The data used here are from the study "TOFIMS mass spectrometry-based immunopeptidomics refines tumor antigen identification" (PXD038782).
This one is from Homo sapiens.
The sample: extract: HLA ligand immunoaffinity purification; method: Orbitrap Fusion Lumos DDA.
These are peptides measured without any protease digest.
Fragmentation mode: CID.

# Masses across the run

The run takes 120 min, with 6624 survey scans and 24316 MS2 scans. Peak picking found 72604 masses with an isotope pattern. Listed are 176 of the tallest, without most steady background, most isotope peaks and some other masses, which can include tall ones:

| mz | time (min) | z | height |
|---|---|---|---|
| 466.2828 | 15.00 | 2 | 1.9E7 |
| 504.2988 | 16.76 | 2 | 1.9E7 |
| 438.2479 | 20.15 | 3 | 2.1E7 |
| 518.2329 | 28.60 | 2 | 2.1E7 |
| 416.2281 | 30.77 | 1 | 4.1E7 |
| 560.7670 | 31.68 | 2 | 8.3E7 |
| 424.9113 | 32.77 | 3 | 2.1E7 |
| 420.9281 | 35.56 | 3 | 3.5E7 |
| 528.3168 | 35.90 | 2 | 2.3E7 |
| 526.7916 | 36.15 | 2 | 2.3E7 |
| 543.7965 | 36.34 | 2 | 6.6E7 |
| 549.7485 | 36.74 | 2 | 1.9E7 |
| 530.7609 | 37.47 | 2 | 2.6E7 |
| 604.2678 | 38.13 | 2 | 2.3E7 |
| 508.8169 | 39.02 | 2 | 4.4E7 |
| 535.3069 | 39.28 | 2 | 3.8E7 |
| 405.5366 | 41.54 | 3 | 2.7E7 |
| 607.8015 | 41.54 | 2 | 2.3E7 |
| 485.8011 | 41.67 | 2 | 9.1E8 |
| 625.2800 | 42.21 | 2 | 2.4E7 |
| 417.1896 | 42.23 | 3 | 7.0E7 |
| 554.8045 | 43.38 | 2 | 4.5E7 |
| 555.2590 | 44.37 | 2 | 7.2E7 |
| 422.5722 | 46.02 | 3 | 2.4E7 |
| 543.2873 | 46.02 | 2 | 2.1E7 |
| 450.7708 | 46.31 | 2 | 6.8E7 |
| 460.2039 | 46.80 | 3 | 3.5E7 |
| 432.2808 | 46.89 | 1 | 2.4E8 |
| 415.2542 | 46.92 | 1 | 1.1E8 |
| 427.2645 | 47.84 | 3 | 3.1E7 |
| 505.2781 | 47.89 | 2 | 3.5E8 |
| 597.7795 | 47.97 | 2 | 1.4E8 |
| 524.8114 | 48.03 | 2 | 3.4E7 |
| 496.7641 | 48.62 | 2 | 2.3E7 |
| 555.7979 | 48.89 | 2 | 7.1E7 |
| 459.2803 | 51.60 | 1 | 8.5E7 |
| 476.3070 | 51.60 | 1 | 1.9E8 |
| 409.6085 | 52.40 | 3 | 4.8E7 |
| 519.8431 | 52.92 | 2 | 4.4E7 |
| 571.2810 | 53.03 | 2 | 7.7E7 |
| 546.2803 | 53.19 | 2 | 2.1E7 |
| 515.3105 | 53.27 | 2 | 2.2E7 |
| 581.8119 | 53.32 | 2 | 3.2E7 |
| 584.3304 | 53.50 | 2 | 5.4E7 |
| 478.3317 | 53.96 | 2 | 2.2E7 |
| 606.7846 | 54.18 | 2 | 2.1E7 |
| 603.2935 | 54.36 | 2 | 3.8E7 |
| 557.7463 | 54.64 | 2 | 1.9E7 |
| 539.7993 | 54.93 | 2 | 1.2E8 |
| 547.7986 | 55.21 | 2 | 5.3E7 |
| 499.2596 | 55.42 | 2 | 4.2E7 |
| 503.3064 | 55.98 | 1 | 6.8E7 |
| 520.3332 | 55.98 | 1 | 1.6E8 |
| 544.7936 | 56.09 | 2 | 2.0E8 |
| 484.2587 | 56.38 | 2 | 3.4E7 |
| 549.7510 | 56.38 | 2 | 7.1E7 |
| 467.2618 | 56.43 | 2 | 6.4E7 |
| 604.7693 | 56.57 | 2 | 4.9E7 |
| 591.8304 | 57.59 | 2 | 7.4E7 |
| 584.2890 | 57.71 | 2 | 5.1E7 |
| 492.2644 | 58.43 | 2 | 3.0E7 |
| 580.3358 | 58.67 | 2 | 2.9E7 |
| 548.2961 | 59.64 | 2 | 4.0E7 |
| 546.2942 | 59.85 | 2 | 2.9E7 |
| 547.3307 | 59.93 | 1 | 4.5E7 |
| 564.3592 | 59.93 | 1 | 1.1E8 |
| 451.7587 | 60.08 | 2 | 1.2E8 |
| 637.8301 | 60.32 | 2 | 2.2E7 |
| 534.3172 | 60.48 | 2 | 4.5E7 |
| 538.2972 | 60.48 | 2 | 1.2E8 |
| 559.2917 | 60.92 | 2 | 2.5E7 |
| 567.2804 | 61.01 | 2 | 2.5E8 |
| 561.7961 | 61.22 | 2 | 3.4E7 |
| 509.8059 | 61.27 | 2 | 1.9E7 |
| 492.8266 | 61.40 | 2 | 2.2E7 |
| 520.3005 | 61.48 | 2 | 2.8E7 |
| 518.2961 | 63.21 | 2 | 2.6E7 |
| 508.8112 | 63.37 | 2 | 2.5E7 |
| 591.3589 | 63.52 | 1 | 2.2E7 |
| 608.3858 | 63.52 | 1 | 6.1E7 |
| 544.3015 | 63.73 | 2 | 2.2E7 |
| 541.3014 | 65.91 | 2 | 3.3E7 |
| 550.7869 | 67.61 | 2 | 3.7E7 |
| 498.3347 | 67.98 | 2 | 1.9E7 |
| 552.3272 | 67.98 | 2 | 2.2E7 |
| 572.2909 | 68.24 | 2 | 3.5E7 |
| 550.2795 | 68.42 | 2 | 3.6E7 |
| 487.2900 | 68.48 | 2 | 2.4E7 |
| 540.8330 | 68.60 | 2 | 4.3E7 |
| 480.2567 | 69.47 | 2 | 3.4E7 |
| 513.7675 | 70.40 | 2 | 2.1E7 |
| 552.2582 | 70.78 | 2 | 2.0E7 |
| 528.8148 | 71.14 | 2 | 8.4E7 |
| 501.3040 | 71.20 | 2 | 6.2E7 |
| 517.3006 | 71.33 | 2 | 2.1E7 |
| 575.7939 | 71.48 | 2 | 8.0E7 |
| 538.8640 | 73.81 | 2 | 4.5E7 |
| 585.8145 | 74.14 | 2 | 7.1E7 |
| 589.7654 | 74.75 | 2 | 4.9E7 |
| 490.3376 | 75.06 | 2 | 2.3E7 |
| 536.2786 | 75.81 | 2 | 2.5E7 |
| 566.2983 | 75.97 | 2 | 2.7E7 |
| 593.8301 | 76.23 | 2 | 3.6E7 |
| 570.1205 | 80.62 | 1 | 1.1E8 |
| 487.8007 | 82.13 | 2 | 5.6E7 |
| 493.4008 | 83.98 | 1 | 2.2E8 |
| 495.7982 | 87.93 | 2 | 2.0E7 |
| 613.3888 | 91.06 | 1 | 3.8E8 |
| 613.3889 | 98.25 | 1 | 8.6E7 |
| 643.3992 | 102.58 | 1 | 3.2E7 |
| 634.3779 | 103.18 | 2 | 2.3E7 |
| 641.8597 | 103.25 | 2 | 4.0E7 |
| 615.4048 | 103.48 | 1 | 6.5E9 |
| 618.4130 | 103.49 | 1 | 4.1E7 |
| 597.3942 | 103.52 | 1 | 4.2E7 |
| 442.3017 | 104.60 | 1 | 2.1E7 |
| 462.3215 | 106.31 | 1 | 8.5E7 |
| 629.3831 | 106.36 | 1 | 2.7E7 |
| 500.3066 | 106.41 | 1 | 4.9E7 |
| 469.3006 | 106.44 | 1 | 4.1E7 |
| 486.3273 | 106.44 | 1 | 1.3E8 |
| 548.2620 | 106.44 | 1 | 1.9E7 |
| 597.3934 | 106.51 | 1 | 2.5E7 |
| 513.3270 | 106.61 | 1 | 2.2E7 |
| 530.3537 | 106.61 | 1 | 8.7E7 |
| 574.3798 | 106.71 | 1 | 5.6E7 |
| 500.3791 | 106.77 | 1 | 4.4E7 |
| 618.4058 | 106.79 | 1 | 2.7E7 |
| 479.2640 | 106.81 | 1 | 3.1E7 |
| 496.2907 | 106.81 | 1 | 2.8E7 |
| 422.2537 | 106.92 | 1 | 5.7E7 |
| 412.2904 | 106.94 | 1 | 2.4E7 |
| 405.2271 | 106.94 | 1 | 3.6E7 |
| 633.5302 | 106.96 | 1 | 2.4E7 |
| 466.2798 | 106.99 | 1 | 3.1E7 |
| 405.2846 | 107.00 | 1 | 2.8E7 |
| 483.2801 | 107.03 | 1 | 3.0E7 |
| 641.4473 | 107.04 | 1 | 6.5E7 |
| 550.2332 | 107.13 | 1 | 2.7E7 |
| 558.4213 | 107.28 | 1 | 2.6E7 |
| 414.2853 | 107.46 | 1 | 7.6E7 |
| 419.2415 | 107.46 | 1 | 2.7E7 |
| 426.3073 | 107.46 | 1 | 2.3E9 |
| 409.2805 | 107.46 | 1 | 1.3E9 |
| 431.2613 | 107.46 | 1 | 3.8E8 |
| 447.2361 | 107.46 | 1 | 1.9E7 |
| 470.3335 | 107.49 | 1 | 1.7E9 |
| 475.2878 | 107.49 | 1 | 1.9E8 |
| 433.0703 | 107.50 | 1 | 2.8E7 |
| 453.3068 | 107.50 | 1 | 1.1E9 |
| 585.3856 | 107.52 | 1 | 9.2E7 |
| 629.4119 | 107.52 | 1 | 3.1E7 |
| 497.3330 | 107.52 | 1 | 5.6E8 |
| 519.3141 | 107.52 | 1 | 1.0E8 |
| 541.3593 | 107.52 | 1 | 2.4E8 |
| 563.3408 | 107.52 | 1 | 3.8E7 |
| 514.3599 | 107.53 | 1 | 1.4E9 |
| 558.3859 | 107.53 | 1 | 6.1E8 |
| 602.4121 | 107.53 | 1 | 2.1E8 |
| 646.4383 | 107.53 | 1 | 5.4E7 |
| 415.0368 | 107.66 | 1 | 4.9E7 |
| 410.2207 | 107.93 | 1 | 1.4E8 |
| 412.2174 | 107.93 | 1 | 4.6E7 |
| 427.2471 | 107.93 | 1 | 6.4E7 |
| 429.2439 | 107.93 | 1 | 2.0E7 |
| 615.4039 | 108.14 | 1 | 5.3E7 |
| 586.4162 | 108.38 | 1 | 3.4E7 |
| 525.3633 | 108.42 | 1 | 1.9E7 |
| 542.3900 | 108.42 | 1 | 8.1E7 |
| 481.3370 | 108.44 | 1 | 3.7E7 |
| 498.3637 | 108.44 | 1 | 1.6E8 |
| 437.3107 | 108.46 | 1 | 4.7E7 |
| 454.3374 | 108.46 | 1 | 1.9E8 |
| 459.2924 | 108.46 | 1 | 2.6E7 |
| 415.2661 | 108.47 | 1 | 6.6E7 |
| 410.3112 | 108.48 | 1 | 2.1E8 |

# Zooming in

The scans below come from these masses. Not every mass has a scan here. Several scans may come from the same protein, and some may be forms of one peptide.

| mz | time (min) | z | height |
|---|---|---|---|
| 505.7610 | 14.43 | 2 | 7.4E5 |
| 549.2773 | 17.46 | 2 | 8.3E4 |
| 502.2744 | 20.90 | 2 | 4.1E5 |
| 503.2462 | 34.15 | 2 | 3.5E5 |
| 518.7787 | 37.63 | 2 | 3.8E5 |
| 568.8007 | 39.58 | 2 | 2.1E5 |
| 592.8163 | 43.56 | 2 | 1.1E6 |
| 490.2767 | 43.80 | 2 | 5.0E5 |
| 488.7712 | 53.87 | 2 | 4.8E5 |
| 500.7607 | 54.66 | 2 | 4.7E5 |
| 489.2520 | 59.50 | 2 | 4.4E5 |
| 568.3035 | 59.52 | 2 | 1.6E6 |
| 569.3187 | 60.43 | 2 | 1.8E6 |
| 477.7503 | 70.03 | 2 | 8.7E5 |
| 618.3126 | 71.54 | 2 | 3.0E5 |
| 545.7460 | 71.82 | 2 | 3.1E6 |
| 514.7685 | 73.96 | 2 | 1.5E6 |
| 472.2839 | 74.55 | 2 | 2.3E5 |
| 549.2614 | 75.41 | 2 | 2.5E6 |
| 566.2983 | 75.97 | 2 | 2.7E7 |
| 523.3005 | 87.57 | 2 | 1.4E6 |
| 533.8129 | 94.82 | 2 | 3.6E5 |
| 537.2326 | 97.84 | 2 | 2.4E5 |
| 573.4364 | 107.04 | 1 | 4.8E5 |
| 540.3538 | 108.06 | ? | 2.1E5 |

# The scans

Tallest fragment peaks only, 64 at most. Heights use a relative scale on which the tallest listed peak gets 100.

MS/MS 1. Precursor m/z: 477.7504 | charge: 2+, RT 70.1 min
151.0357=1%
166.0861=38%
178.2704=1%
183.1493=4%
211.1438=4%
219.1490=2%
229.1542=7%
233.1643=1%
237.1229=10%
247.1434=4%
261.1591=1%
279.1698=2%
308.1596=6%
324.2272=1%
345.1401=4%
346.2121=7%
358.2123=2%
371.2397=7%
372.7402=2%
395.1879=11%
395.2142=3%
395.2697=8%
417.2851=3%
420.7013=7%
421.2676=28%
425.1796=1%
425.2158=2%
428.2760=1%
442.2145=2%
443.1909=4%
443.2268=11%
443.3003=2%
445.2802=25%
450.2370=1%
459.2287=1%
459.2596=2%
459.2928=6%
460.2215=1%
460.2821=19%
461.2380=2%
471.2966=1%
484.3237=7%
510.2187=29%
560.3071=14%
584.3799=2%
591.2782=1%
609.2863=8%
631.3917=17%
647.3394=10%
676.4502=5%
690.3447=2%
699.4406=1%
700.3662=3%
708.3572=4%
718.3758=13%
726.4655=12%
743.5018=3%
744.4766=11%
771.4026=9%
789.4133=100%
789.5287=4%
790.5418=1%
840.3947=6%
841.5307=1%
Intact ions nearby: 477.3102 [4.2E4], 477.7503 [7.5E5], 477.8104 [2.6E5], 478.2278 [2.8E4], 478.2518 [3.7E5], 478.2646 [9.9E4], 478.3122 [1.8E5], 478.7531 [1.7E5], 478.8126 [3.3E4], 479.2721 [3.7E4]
Peak labels: y1 +F 166.0861; y2 +A 237.1229; y3 +A 308.1596; y4 +S 395.1879; y5 +D 510.2187; y6 +V 609.2863; y7 +V 708.3572; b2 +VF 247.1434; b3 +V 346.2121; b4 +V 445.2802; b5 +D 560.3071; b6 +S 647.3394; b7 +A 718.3758; b8 +A 789.4133; y6-H2O 591.2782; y7-H2O 690.3447; b7-H2O 700.3662; b8-H2O 771.4026; a2 219.1490; a4 417.2851; int(DSAA) 345.1401; int(FVVD) 461.2380
First choice: VFVVDSAAF (prob. 99%)

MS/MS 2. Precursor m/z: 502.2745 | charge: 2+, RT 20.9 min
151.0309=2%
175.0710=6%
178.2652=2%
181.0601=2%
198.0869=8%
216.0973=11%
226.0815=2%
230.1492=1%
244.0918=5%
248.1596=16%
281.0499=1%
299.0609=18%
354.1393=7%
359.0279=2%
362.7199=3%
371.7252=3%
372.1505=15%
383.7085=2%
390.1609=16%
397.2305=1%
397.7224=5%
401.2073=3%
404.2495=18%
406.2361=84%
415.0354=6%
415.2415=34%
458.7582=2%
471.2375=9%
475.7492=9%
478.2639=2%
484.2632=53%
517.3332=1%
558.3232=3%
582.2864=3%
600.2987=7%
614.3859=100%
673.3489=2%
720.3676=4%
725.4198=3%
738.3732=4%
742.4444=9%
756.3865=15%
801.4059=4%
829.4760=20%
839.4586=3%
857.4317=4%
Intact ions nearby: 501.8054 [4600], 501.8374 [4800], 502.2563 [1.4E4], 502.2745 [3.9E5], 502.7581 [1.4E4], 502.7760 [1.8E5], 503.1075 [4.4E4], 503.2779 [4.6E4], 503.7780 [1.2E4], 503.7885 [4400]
Peak labels: y2 +TK 248.1596; y4 +GV 404.2495; y5 +I 517.3332; y6 +P 614.3859; y7 +Q 742.4444; y7++ 371.7252; y8 +S 829.4760; y8++ 415.2415; y9++ +S 458.7582; b2 +SS 175.0710; b4 +SQ 390.1609; b6 +PI 600.2987; b8 +GV 756.3865; b9 +T 857.4317; y2-H2O 230.1492; y7-NH3 725.4198; y7-H2O++ 362.7199; y8-H2O++ 406.2361; b3-H2O 244.0918; b4-H2O 372.1505; b6-H2O 582.2864; b8-H2O 738.3732; int(SQ-H2O) 198.0869; int(SQ) 216.0973
First choice: SSSQPIGVTK (prob. 99%)

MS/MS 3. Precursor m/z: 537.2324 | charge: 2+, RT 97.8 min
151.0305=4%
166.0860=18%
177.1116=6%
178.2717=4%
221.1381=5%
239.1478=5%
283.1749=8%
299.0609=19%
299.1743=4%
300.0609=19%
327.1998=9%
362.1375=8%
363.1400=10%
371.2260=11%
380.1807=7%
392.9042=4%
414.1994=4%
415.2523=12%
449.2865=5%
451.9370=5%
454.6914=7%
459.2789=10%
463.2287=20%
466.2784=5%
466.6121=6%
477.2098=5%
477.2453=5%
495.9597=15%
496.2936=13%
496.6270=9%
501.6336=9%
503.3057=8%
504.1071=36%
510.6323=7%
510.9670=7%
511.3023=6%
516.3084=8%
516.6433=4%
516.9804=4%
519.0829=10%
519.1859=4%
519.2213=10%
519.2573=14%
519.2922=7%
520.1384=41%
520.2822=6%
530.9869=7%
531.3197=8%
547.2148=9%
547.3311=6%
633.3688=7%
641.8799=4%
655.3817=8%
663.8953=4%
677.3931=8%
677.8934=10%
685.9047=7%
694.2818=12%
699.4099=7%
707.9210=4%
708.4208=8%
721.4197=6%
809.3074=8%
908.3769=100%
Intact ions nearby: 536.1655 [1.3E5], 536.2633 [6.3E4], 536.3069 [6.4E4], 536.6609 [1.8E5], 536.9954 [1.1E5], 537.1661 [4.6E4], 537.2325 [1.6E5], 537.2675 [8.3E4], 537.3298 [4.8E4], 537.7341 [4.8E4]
Peak labels: y1 +F 166.0860; y3 +DV 380.1807; b3 +[-17.0265]-QYS 362.1375; b5 +NA 547.2148; b6 +F 694.2818; b7 +D 809.3074; b8 +V 908.3769; a5 519.2213
First choice: [-17.0265]-QYSNAFDVF (prob. 99%)

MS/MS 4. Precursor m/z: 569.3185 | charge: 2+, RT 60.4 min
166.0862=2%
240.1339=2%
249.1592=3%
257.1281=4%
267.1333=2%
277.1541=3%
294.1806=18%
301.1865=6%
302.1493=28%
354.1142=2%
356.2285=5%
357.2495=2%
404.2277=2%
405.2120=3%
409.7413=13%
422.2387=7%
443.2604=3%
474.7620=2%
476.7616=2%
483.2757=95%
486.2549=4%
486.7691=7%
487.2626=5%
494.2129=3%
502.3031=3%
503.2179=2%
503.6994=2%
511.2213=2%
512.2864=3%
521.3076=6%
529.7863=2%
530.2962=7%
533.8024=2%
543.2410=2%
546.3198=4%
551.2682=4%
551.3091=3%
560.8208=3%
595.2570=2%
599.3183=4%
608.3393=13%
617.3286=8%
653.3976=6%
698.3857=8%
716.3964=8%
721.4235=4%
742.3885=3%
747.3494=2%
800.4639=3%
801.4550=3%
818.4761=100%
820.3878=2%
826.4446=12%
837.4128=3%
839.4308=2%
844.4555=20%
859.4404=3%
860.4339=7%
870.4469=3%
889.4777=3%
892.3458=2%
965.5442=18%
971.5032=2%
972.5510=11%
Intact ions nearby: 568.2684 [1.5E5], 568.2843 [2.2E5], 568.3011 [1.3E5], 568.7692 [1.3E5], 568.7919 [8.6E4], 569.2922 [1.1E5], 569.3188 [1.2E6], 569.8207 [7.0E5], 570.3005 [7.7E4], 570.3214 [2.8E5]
Peak labels: y1 +F 166.0862; y2 +K 294.1806; y3 +Q 422.2387; y4 +V 521.3076; y5 +S 608.3393; y6 +L 721.4235; y7 +P 818.4761; y7++ 409.7413; y8 +F 965.5442; y8++ 483.2757; y9++ +T 533.8024; b5 530.2962; b6 +S 617.3286; b7 +V 716.3964; b8 +Q 844.4555; b9 +K 972.5510; y2-NH3 277.1541; y3-H2O 404.2277; y3-NH3 405.2120; y7-H2O 800.4639; y7-NH3 801.4550; y8-NH3++ 474.7620; b3-H2O 302.1493; b5-H2O 512.2864; b6-H2O 599.3183; b7-H2O 698.3857; b8-H2O 826.4446; a5 502.3031; int(VQK) 356.2285; int(SVQK) 443.2604; int(PLSVQK) 653.3976
First choice: ATFPLSVQKF (prob. 99%)

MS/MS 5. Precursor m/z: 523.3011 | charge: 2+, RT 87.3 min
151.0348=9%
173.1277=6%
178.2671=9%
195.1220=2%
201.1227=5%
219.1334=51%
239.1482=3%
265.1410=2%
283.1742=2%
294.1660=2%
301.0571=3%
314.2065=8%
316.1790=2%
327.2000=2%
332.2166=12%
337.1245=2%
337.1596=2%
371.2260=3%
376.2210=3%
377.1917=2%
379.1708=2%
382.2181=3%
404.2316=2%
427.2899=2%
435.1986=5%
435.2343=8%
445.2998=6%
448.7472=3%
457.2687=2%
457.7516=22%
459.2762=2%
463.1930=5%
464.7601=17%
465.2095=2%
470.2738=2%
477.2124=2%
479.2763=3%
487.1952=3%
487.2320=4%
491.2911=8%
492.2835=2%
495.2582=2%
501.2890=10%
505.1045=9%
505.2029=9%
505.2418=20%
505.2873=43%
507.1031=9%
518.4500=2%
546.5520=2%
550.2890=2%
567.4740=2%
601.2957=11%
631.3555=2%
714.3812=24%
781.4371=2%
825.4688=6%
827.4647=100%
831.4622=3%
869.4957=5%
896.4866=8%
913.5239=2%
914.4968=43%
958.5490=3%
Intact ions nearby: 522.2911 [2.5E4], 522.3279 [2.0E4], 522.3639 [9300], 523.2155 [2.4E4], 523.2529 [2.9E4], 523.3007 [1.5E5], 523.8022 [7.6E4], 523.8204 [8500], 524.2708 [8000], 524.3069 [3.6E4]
Peak labels: y2 +SI 219.1334; y3 +L 332.2166; y4 +I 445.2998; b5 601.2957; b6 +I 714.3812; b7 +L 827.4647; b8 +S 914.4968; y2-H2O 201.1227; y3-H2O 314.2065; y4-H2O 427.2899; b8-H2O 896.4866
First choice: DFPIQILSI (prob. 65%); or LSLCPSLISL (prob. 25%)
The fragments do not clearly separate these candidates.

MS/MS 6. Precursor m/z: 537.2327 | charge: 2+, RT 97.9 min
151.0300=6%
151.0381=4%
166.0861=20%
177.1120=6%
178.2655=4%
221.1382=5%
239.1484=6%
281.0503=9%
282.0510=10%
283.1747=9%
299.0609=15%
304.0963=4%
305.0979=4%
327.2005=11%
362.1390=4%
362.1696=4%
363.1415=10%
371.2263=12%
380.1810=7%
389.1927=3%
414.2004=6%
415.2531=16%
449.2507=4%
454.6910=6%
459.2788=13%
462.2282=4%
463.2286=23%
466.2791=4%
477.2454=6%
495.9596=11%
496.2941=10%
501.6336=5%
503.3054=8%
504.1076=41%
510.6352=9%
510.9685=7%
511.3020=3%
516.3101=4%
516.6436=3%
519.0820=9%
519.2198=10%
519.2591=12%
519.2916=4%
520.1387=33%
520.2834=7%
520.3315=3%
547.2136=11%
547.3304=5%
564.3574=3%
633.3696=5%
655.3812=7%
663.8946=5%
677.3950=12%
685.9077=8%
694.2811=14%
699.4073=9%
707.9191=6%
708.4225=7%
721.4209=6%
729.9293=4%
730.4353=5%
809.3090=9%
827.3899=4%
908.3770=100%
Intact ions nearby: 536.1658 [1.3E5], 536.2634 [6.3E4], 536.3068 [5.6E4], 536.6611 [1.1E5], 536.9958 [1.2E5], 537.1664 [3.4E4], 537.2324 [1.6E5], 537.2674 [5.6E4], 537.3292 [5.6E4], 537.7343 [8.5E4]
The same precursor as scan 3 and at about the same time. The peaks in common include that scan's b5, b6, b7, b8, y1 and y3.
Peak labels: y1 +F 166.0861; y3 +DV 380.1810; b5 547.2136; b6 +F 694.2811; b7 +D 809.3090; b8 +V 908.3770; y3-H2O 362.1696; a5 519.2198
First choice: [-17.0265]-QYSNAFDVF (prob. 99%)

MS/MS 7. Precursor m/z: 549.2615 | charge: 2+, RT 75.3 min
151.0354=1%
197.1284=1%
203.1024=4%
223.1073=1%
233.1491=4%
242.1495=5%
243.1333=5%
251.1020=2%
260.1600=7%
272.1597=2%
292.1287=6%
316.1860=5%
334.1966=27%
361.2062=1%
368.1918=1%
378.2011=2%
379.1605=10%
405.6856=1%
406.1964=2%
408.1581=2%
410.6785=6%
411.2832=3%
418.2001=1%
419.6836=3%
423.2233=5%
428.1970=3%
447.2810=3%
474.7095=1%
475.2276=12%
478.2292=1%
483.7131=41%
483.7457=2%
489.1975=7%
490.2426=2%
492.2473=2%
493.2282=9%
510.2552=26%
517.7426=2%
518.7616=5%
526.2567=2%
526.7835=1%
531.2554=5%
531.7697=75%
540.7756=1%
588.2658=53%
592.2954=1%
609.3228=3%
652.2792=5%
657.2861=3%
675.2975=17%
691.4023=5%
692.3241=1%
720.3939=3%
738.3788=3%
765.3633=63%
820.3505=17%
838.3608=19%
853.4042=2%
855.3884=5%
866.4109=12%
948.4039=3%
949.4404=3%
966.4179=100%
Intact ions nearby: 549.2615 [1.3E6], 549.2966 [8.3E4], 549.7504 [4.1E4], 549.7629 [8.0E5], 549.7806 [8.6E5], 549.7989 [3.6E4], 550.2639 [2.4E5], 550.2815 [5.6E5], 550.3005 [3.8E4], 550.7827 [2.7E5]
Peak labels: y2 +QI 260.1600; y3 +Y 423.2233; y4 +S 510.2552; y5 +V 609.3228; b4 489.1975; b5 +V 588.2658; b6 +S 675.2975; b7 +Y 838.3608; b8 +Q 966.4179; y2-H2O 242.1495; y2-NH3 243.1333; y3-NH3 406.1964; y4-H2O 492.2473; y4-NH3 493.2282; y5-NH3 592.2954; b6-H2O 657.2861; b7-H2O 820.3505; b8-H2O 948.4039; int(SY-CO) 223.1073; int(SY) 251.1020; int(YQ) 292.1287; int(SYQ) 379.1605; int(VSYQ) 478.2292
First choice: DPFEVSYQI (prob. 98%)

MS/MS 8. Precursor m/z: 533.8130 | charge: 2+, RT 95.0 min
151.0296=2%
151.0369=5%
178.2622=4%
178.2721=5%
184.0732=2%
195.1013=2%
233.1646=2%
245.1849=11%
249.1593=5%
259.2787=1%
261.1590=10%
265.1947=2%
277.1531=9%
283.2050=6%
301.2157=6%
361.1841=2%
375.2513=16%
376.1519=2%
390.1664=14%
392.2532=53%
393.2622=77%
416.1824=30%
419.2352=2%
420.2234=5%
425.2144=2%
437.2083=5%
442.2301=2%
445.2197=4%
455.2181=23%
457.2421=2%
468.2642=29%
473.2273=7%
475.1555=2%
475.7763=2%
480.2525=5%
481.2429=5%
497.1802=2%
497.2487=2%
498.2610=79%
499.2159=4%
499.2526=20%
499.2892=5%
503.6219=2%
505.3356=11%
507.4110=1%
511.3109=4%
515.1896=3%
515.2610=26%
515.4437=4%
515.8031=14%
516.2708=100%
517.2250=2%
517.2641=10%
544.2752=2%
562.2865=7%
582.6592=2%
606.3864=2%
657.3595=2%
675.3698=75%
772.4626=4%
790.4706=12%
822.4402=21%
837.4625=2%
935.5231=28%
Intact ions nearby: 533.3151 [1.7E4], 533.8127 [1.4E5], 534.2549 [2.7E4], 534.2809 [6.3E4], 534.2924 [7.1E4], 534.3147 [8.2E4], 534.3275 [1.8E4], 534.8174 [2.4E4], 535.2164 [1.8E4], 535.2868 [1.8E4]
Peak labels: y2 +LL 245.1849; y3 +F 392.2532; y4 +L 505.3356; y5 +T 606.3864; y7 +PS 790.4706; b2 +LY 277.1531; b5 +PST 562.2865; b6 +L 675.3698; b7 +F 822.4402; b8 +L 935.5231; y7-H2O 772.4626; b5-H2O 544.2752; b6-H2O 657.3595; a2 249.1593
First choice: LYPSTLFLL (prob. 99%)

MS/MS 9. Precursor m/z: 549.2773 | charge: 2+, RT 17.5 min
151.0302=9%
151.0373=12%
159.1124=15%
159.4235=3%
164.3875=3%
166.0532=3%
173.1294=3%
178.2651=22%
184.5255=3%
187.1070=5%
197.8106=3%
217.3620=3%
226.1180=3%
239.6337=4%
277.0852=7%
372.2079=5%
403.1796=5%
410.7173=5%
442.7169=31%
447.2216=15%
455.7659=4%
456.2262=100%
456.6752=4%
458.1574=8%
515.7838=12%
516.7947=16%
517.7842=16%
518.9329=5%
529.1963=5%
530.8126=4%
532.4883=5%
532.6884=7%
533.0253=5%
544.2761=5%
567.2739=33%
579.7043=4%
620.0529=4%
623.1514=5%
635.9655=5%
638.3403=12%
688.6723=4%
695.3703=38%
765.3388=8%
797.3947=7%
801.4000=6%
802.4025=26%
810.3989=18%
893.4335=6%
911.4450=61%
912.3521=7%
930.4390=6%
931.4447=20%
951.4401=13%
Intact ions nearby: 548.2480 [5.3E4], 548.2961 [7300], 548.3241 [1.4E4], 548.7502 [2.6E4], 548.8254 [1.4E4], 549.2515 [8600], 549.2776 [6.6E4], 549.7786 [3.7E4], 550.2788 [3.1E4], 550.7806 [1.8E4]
Peak labels: y5 567.2739; y6 +K 695.3703; y7 +D 810.3989; y8 +T 911.4450; y8++ 456.2262; b2 +SV 187.1070; b4 +TD 403.1796; b9 951.4401; y8-H2O 893.4335; y8-H2O++ 447.2216; a2 159.1124
First choice: SVTDKGSFEK (prob. 95%)
Probable second peptide in the scan: NPRQAAYEM[+15.9949]/2 at m/z 548.25, with y1 166.0532; y3 458.1574; y4 529.1963; b7 801.4000; b8 930.4390

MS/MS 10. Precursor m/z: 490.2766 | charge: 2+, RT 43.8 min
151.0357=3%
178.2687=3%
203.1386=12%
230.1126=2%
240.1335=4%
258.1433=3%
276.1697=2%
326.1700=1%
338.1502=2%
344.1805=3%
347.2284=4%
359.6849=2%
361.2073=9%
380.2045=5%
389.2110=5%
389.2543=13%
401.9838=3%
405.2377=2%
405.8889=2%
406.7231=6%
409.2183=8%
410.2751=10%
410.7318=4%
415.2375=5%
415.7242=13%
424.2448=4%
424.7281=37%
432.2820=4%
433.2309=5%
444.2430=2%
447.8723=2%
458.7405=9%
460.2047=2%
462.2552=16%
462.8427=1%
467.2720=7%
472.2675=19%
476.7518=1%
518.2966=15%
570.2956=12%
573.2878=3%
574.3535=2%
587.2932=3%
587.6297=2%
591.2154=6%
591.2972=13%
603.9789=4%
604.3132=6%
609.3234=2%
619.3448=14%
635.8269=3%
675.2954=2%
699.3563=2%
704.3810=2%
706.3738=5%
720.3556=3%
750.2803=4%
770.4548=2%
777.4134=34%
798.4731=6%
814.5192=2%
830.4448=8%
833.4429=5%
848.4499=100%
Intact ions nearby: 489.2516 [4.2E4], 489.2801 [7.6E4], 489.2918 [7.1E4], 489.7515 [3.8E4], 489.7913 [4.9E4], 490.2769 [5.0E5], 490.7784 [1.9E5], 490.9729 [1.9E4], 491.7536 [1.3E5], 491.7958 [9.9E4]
Peak labels: y2 +AL 203.1386; y4 +SA 361.2073; y5 +T 462.2552; y6 +E 591.2972; y7 +I 704.3810; b2 +KF 276.1697; b3 +I 389.2543; b4 +E 518.2966; b5 +T 619.3448; b6 +S 706.3738; b7 +A 777.4134; b7++ 389.2110; b8 +A 848.4499; b8++ 424.7281; y5-H2O 444.2430; y6-H2O 573.2878; y8-H2O 833.4429; b7-H2O++ 380.2045; b8-H2O 830.4448; b8-H2O++ 415.7242; int(SAA) 230.1126; int(IET-H2O) 326.1700; int(IET) 344.1805
First choice: KFIETSAAL (prob. 99%)

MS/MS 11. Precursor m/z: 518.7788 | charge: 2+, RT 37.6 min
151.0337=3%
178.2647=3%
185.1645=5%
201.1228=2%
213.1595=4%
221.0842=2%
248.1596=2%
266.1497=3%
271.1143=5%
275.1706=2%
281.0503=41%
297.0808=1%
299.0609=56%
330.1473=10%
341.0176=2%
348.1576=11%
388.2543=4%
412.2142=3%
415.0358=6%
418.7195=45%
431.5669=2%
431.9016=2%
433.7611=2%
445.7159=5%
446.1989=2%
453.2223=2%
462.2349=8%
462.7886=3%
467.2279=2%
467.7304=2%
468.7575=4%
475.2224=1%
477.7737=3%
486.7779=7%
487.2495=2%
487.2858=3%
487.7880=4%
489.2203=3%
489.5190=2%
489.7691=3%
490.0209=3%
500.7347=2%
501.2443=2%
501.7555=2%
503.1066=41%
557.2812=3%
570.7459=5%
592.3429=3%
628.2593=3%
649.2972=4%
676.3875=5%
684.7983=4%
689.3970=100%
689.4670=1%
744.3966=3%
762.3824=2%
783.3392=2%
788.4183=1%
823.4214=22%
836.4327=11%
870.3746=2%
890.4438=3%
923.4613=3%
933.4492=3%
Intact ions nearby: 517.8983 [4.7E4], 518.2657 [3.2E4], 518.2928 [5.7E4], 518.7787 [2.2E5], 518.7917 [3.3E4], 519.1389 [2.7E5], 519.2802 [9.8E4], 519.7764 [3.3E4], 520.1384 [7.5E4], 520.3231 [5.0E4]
Peak labels: y2 +QK 275.1706; y3 +I 388.2543; y5 +GF 592.3429; y6 +P 689.3970; y7 +M[+15.9949] 836.4327; y7++ 418.7195; y8 +S 923.4613; y8++ 462.2349; b2 +LS 201.1228; b3 +M[+15.9949] 348.1576; b6 +PGF 649.2972; b7 +I 762.3824; b8 +Q 890.4438; b3-H2O 330.1473; precursor-CH4SO++ 486.7779
First choice: LSM[+15.9949]PGFIQK (prob. 99%)

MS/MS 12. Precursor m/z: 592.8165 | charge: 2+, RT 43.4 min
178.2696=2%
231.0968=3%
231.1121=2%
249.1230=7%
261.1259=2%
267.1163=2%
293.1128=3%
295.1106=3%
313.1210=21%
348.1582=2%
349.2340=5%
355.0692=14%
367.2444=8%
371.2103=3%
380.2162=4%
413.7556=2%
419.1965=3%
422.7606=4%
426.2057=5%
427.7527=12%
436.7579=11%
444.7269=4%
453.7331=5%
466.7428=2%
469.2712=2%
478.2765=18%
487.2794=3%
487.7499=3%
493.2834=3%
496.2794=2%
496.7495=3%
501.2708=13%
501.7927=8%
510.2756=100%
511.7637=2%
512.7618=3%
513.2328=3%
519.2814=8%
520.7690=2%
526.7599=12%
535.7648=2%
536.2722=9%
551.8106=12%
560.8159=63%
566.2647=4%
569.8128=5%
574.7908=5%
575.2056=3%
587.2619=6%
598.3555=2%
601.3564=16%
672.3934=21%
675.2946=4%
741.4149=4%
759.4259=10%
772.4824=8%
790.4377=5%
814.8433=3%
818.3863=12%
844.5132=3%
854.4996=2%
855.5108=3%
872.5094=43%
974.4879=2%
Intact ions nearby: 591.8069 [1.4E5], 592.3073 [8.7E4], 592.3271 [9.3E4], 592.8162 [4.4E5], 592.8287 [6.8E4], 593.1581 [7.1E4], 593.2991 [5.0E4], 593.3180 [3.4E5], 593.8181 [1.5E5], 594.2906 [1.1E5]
Peak labels: y2 +M[+15.9949]F 313.1210; y3 +I 426.2057; y4 +S 513.2328; y7 +PHA 818.3863; y8 +R 974.4879; y8++ 487.7499; y9++ +P 536.2722; b3 +LPR 367.2444; b5 +PH 601.3564; b6 +A 672.3934; b7 +S 759.4259; b7++ 380.2162; b8 +I 872.5094; b8++ 436.7579; b9++ +M[+15.9949] 510.2756; y2-CH4SO 249.1230; y2-H2O 295.1106; y5-H2O 566.2647; b3-H2O 349.2340; b7-H2O 741.4149; b7-H2O++ 371.2103; b8-H2O 854.4996; b8-H2O++ 427.7527; b9-H2O++ 501.2708; a8 844.5132; precursor-CH4SO++ 560.8159; int(IM[+15.9949]) 261.1259; int(SIM[+15.9949]) 348.1582; int(ASIM[+15.9949]) 419.1965
First choice: LPRPHASIM[+15.9949]F (prob. 99%)

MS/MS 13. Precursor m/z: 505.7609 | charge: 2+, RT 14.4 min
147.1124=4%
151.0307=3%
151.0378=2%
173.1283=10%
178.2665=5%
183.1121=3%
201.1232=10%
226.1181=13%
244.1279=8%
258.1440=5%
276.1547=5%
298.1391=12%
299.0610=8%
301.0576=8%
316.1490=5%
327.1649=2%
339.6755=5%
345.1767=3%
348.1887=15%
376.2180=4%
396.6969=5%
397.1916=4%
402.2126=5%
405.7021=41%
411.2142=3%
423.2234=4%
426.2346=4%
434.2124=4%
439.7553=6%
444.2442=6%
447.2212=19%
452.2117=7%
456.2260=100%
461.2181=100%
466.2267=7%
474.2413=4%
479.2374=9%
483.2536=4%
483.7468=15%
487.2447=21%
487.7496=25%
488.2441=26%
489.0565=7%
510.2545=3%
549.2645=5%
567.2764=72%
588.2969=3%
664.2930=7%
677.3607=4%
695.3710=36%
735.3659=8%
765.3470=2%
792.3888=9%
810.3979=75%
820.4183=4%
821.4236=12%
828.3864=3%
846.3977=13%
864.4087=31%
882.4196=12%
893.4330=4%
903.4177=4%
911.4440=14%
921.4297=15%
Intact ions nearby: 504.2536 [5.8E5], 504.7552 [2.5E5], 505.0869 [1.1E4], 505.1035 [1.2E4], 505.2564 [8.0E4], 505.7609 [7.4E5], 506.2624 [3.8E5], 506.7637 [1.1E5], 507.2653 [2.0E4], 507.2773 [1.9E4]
Against scan 9, the neutral mass is about 87.03 Da lighter. Shared peaks include scan 9's y5, y6, y7, y8 and y8++. Moved by the same mass: scan 9's b4 to 316.1490 (b3 here), b9 to 864.4087 (b8 here).
Peak labels: y1 +K 147.1124; y2 +E 276.1547; y3 +F 423.2234; y4 +S 510.2545; y5 +G 567.2764; y6 +K 695.3710; y6++ 348.1887; y7 +D 810.3979; y7++ 405.7021; y8 +T 911.4440; y8++ 456.2260; b2 +VT 201.1232; b3 +D 316.1490; b4 +K 444.2442; b6 +GS 588.2969; b7 +F 735.3659; b8 +E 864.4087; y2-H2O 258.1440; y5-H2O 549.2645; y6-H2O 677.3607; y6-NH3++ 339.6755; y7-H2O 792.3888; y7-H2O++ 396.6969; y7-NH3++ 397.1916; y8-H2O 893.4330; y8-H2O++ 447.2212; b2-H2O 183.1121; b3-H2O 298.1391; b4-H2O 426.2346; b5-H2O 483.2536; b8-H2O 846.3977; a2 173.1283; int(DK) 244.1279; int(TDK-H2O) 327.1649; int(TDK) 345.1767
First choice: VTDKGSFEK (prob. 99%)

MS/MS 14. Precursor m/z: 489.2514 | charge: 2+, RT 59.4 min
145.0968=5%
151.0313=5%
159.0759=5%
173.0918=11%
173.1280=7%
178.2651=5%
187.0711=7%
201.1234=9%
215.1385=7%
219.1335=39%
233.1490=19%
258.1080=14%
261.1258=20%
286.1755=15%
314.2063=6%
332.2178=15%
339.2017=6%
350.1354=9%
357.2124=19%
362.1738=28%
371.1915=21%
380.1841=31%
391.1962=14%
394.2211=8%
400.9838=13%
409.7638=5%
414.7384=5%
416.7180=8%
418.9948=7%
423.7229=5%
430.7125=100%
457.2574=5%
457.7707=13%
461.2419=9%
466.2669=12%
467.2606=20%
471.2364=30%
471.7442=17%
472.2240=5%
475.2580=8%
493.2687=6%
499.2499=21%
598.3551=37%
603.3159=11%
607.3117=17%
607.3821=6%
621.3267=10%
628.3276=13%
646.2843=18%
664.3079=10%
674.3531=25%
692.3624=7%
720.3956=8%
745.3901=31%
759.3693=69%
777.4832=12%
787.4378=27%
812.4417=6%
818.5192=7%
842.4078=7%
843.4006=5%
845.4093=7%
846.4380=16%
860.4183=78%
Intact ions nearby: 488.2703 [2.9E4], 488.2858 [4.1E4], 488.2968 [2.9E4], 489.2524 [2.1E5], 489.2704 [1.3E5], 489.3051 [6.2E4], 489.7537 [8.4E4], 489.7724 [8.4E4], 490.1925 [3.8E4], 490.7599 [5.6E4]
Peak labels: y2 +TV 219.1335; y3 +I 332.2178; y5 +QM[+15.9949] 607.3117; y6 +L 720.3956; b2 +DA 187.0711; b3 +A 258.1080; b4 +L 371.1915; b5 +Q 499.2499; b6 +M[+15.9949] 646.2843; b7 +I 759.3693; b8 +T 860.4183; y2-H2O 201.1234; y3-H2O 314.2063; y4-H2O 461.2419; b8-H2O 842.4078; a2 159.0759; int(M[+15.9949]IT) 362.1738
First choice: DAALQM[+15.9949]ITV (prob. 99%)
Probable second peptide in the scan: TALAQIM[+15.9949]TI/2 at m/z 489.27, with b2 173.0918; y2 233.1490; b3 286.1755; b4 357.2124; y3 380.1841; y4 493.2687; b6 598.3551; y5 621.3267; y6 692.3624; b7 745.3901; b8 846.4380

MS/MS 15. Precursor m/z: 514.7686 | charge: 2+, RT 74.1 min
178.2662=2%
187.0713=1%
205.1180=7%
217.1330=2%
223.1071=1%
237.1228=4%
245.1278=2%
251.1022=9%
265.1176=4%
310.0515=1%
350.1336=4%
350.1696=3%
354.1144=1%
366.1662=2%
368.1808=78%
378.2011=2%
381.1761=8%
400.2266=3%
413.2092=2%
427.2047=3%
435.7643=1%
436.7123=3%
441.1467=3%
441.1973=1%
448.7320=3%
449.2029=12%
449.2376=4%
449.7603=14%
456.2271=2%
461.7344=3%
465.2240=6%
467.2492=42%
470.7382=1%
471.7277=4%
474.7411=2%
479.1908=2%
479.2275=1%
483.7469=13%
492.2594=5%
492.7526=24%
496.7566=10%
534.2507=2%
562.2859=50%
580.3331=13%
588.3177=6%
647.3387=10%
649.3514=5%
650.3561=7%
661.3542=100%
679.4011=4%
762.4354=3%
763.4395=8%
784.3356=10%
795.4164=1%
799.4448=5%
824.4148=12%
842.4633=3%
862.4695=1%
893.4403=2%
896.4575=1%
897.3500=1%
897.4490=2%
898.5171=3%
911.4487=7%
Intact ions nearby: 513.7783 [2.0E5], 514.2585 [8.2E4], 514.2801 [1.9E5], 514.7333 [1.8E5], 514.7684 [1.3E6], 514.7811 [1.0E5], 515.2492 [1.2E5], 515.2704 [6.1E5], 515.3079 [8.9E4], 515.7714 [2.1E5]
Peak labels: y2 +SV 205.1180; y3 +Y 368.1808; y4 +V 467.2492; y5 +I 580.3331; y6 +V 679.4011; y7 +Y 842.4633; b2 +DA 187.0713; b3 +Y 350.1336; b4 +V 449.2029; b5 +I 562.2859; b6 +V 661.3542; b7 +Y 824.4148; b8 +S 911.4487; y3-H2O 350.1696; y4-H2O 449.2376; b8-H2O 893.4403; int(YS-CO) 223.1071; int(YS) 251.1022
First choice: DAYVIVYSV (prob. 99%)

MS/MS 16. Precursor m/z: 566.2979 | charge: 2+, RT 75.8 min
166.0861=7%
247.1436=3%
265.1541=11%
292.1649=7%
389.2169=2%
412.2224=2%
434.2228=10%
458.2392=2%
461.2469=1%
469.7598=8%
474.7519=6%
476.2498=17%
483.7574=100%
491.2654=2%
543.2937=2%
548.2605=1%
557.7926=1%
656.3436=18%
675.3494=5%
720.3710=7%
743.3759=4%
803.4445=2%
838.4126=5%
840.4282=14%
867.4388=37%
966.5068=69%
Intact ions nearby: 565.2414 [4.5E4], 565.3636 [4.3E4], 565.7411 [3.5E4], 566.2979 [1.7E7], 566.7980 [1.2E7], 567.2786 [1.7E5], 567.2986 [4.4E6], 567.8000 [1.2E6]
Peak labels: y1 +F 166.0861; y2 +V 265.1541; y3 +F 412.2224; y5 +PF 656.3436; y6 +S 743.3759; y7 +P 840.4282; b2 +KY 292.1649; b3 +P 389.2169; b4 +S 476.2498; b6 +PF 720.3710; b7 +F 867.4388; b7++ 434.2228; b8 +V 966.5068; b8++ 483.7574; y2-H2O 247.1436; b4-H2O 458.2392; b8-H2O++ 474.7519; int(PFFV) 491.2654; int(PSPFFV) 675.3494
First choice: KYPSPFFVF (prob. 99%)

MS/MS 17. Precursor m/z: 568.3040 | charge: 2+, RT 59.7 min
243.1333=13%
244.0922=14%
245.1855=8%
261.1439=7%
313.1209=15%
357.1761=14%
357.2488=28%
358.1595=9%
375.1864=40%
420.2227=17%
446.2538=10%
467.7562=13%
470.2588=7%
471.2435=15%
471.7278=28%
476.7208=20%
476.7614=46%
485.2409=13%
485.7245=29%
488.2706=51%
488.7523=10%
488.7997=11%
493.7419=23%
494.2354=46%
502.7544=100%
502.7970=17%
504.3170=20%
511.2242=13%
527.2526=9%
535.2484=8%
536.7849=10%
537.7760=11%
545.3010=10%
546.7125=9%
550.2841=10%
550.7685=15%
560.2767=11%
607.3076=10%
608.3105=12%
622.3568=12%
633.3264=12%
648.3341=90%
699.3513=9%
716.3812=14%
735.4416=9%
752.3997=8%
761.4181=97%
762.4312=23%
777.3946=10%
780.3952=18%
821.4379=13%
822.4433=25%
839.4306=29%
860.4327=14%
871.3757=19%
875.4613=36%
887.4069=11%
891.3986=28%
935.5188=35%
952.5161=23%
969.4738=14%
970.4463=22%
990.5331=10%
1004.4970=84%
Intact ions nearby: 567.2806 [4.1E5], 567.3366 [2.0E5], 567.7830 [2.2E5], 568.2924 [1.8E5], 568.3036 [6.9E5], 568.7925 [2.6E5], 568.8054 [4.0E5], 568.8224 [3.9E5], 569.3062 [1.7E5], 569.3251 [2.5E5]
Peak labels: y2 +EI 261.1439; y3 +N 375.1864; y4 +L 488.2706; y6 +DI 716.3812; b3 +KYQ 420.2227; b4 +D 535.2484; b5 +I 648.3341; b6 +L 761.4181; b7 +N 875.4613; b8 +E 1004.4970; b8++ 502.7544; y2-H2O 243.1333; y3-H2O 357.1761; y3-NH3 358.1595; y4-H2O 470.2588; y4-NH3 471.2435; y6-NH3 699.3513; int(QD) 244.0922
First choice: KYQDILNEI (prob. 99%)

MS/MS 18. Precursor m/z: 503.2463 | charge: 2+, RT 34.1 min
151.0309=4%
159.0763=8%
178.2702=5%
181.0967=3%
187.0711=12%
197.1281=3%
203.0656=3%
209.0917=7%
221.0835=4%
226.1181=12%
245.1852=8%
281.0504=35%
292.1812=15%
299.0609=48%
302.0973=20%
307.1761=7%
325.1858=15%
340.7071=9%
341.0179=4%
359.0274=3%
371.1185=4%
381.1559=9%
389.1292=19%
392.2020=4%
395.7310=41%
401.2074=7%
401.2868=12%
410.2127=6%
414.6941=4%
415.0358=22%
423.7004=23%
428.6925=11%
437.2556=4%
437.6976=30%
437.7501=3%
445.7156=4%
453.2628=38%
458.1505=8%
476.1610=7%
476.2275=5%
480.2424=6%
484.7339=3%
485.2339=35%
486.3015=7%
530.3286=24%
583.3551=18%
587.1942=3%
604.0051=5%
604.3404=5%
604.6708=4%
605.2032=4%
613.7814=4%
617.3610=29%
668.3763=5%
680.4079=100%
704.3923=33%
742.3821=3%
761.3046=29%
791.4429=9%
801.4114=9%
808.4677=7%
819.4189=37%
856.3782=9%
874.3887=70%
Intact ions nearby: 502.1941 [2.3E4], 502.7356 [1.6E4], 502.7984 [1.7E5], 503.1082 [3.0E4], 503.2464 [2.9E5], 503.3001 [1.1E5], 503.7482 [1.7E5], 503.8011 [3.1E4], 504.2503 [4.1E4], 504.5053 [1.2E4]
Peak labels: y2 +II 245.1852; y3 +R 401.2868; y4 +E 530.3286; y5 +S 617.3610; y6 +S 704.3923; y7 +D 819.4189; y7++ 410.2127; b2 +DA 187.0711; b3 +D 302.0973; b4 +S 389.1292; b5 +S 476.1610; b6 +E 605.2032; b7 +R 761.3046; b7++ 381.1559; b8 +I 874.3887; b8++ 437.6976; y7-H2O 801.4114; y7-H2O++ 401.2074; b4-H2O 371.1185; b5-H2O 458.1505; b6-H2O 587.1942; b8-H2O 856.3782; b8-H2O++ 428.6925; a2 159.0763; int(DS) 203.0656
First choice: DADSSERII (prob. 99%)

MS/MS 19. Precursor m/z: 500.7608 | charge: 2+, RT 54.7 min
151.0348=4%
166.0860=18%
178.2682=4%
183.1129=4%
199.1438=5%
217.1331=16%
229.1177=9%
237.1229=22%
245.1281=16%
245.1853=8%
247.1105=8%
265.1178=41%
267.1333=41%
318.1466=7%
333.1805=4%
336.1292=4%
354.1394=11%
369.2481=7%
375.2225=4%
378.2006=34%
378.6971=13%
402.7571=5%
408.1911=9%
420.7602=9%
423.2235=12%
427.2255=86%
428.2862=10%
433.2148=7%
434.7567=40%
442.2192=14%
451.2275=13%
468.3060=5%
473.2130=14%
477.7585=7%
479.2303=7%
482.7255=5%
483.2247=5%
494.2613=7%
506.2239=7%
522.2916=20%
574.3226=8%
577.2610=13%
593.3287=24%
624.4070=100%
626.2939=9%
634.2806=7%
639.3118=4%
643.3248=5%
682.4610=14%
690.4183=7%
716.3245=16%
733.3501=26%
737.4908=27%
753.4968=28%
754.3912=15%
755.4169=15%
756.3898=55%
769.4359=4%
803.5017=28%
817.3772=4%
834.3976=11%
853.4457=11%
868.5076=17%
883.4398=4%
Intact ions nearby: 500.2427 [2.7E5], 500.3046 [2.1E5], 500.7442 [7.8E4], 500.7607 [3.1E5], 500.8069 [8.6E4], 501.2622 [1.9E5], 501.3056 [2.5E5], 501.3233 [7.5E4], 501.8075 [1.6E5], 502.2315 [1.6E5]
Peak labels: y3 +KEV 375.2225; y4 +F 522.2916; y5 +A 593.3287; y6 +Y 756.3898; y6++ 378.6971; y7 +P 853.4457; y7++ 427.2255; b2 +FP 245.1281; b3 +Y 408.1911; b4 +A 479.2303; b5 +F 626.2939; b6 +K 754.3912; b7 +E 883.4398; b7++ 442.2192; y2-H2O 229.1177; b7-H2O++ 433.2148; a2 217.1331
First choice: FPYAFKEV (prob. 99%)
Probable second peptide in the scan: VM[+15.9949]APRALLL/2 at m/z 500.30, with y2 245.1853; b2 247.1105; b3 318.1466; y6 682.4610; y7 753.4968; b7 755.4169; b8 868.5076

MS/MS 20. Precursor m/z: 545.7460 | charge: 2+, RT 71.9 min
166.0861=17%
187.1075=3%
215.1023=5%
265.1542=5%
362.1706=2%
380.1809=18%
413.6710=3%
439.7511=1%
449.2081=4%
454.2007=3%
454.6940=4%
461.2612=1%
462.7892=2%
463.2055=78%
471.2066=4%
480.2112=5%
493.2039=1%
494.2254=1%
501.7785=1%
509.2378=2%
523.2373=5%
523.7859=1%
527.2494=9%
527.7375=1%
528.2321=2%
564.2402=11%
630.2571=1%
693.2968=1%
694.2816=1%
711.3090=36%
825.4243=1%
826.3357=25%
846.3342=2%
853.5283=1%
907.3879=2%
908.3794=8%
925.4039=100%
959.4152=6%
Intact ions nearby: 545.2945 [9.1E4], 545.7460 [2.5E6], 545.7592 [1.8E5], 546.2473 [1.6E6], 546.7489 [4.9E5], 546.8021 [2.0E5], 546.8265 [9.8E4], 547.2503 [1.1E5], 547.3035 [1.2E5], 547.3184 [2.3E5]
Compared with scan 6, the neutral mass is about 17.03 Da heavier. Recurring here: scan 6's y1 and y3. Shifted by that mass: scan 6's b5 to 564.2402, b6 to 711.3090, b7 to 826.3357, b8 to 925.4039.
Peak labels: y1 +F 166.0861; y2 +V 265.1542; y3 +D 380.1809; y4 +F 527.2494; b4 493.2039; b5 +A 564.2402; b6 +F 711.3090; b7 +D 826.3357; b8 +V 925.4039; y3-H2O 362.1706; y4-H2O 509.2378; b6-H2O 693.2968; b6-NH3 694.2816; b8-H2O 907.3879; b8-NH3 908.3794; int(DV-CO) 187.1075; int(DV) 215.1023
First choice: QYSNAFDVF (prob. 99%)

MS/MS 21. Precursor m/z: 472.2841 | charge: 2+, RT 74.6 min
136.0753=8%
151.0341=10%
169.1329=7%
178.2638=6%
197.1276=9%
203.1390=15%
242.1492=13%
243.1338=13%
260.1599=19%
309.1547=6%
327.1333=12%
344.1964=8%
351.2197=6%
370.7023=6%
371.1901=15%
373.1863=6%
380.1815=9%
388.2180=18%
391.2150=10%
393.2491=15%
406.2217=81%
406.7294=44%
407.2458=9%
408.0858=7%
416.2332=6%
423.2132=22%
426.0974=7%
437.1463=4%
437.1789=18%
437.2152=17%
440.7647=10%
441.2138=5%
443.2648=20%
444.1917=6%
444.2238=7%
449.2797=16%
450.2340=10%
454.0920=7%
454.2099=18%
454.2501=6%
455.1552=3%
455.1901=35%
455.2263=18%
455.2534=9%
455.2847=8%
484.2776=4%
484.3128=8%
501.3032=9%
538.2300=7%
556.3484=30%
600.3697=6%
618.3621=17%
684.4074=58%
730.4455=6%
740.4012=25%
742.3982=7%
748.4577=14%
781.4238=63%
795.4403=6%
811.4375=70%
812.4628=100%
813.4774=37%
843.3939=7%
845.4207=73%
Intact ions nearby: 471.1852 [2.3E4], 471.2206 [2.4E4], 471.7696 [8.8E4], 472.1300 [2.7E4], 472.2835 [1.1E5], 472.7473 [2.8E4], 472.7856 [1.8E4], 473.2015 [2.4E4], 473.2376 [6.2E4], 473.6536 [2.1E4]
Peak labels: y2 +QI 260.1599; y3 +Q 388.2180; y4 +L 501.3032; y5 +V 600.3697; b3 +FPV 344.1964; b4 +V 443.2648; b5 +L 556.3484; b6 +Q 684.4074; b7 +Q 812.4628; y2-H2O 242.1492; y2-NH3 243.1338; y3-NH3 371.1901; y4-NH3 484.2776; b7-NH3 795.4403
First choice: FPVVLQQI (prob. 99%)

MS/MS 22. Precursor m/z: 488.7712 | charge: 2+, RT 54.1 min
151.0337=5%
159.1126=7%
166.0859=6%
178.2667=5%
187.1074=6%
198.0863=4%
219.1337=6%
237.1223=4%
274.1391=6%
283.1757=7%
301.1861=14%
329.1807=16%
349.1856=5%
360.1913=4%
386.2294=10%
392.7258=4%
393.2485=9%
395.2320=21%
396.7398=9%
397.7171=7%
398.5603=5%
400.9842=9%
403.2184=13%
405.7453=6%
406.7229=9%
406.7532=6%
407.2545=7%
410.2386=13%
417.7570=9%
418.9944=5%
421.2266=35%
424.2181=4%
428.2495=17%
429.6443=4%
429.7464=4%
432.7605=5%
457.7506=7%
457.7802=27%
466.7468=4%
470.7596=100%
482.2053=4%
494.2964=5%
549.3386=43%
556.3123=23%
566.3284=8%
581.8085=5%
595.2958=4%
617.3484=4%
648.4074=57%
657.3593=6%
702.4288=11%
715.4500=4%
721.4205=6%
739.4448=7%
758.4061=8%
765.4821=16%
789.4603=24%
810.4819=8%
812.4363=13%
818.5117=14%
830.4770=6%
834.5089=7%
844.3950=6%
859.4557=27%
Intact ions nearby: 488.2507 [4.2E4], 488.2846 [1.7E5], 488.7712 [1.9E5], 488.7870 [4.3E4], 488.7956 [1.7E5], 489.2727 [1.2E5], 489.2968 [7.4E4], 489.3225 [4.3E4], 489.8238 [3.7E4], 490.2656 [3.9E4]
Peak labels: y2 +TV 219.1337; y4 +TT 421.2266; y6 +PV 617.3484; b3 +VPY 360.1913; b5 +PV 556.3123; b6 +T 657.3593; b7 +T 758.4061; b8 +T 859.4557; y4-H2O 403.2184
First choice: VPYPVTTTV (prob. 99%)

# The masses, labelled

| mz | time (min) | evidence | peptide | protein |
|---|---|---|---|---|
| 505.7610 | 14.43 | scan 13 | VTDKGSFEK | RRAD |
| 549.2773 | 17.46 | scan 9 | SVTDKGSFEK | RRAD |
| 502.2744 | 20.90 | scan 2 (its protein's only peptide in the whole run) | SSSQPIGVTK | CASTOR2 (rests on one peptide) |
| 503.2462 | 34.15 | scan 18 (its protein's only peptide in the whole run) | DADSSERII | HMCES (rests on one peptide) |
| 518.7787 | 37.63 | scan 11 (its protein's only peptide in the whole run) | LSM[+15.9949]PGFIQK | CTC1 (rests on one peptide) |
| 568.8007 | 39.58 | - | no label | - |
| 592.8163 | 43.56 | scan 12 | LPRPHASIM[+15.9949]F | DHX9 |
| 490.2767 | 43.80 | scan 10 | KFIETSAAL | RRAD |
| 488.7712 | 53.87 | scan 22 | VPYPVTTTV | CD36 |
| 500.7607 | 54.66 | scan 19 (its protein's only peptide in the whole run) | FPYAFKEV | POLA1 (rests on one peptide) |
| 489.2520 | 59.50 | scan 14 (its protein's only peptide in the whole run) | DAALQM[+15.9949]ITV | DYNC2H1 (rests on one peptide) |
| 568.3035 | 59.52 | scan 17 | KYQDILNEI | IQGAP2 |
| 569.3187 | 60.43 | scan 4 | ATFPLSVQKF | DDX6 |
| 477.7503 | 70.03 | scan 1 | VFVVDSAAF | SRPRB |
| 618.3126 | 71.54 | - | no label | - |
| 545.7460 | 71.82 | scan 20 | QYSNAFDVF | TOB1 |
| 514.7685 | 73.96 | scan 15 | DAYVIVYSV | RRAD |
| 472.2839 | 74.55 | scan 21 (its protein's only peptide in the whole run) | FPVVLQQI | ZFYVE26 (rests on one peptide) |
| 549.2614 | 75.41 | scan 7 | DPFEVSYQI | TOB1 (or a close relative) |
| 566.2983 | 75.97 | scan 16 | KYPSPFFVF | DHX9 |
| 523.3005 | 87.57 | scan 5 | DFPIQILSI (uncertain) | - |
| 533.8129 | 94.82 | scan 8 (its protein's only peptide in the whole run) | LYPSTLFLL | PPP3CB (rests on one peptide) |
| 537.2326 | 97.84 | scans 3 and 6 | [-17.0265]-QYSNAFDVF | TOB1 |
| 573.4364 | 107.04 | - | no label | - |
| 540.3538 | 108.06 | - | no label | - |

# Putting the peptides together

- Scans 3, 6, 7 and 20: 2 peptides of Protein Tob1 (TOB1, P50616). These scans cover residues 95-103 and 302-310 of its 345 residues. 1 of the peptides could also come from a close relative.
- Scans 9, 10, 13 and 15: 4 peptides of GTP-binding protein RAD (RRAD, P55042). These scans cover residues 163-179 and 228-236 of its 308 residues.
- Scans 12 and 16: 2 peptides of ATP-dependent RNA helicase A (DHX9, Q08211). These scans cover residues 479-488 and 1037-1045 of its 1270 residues.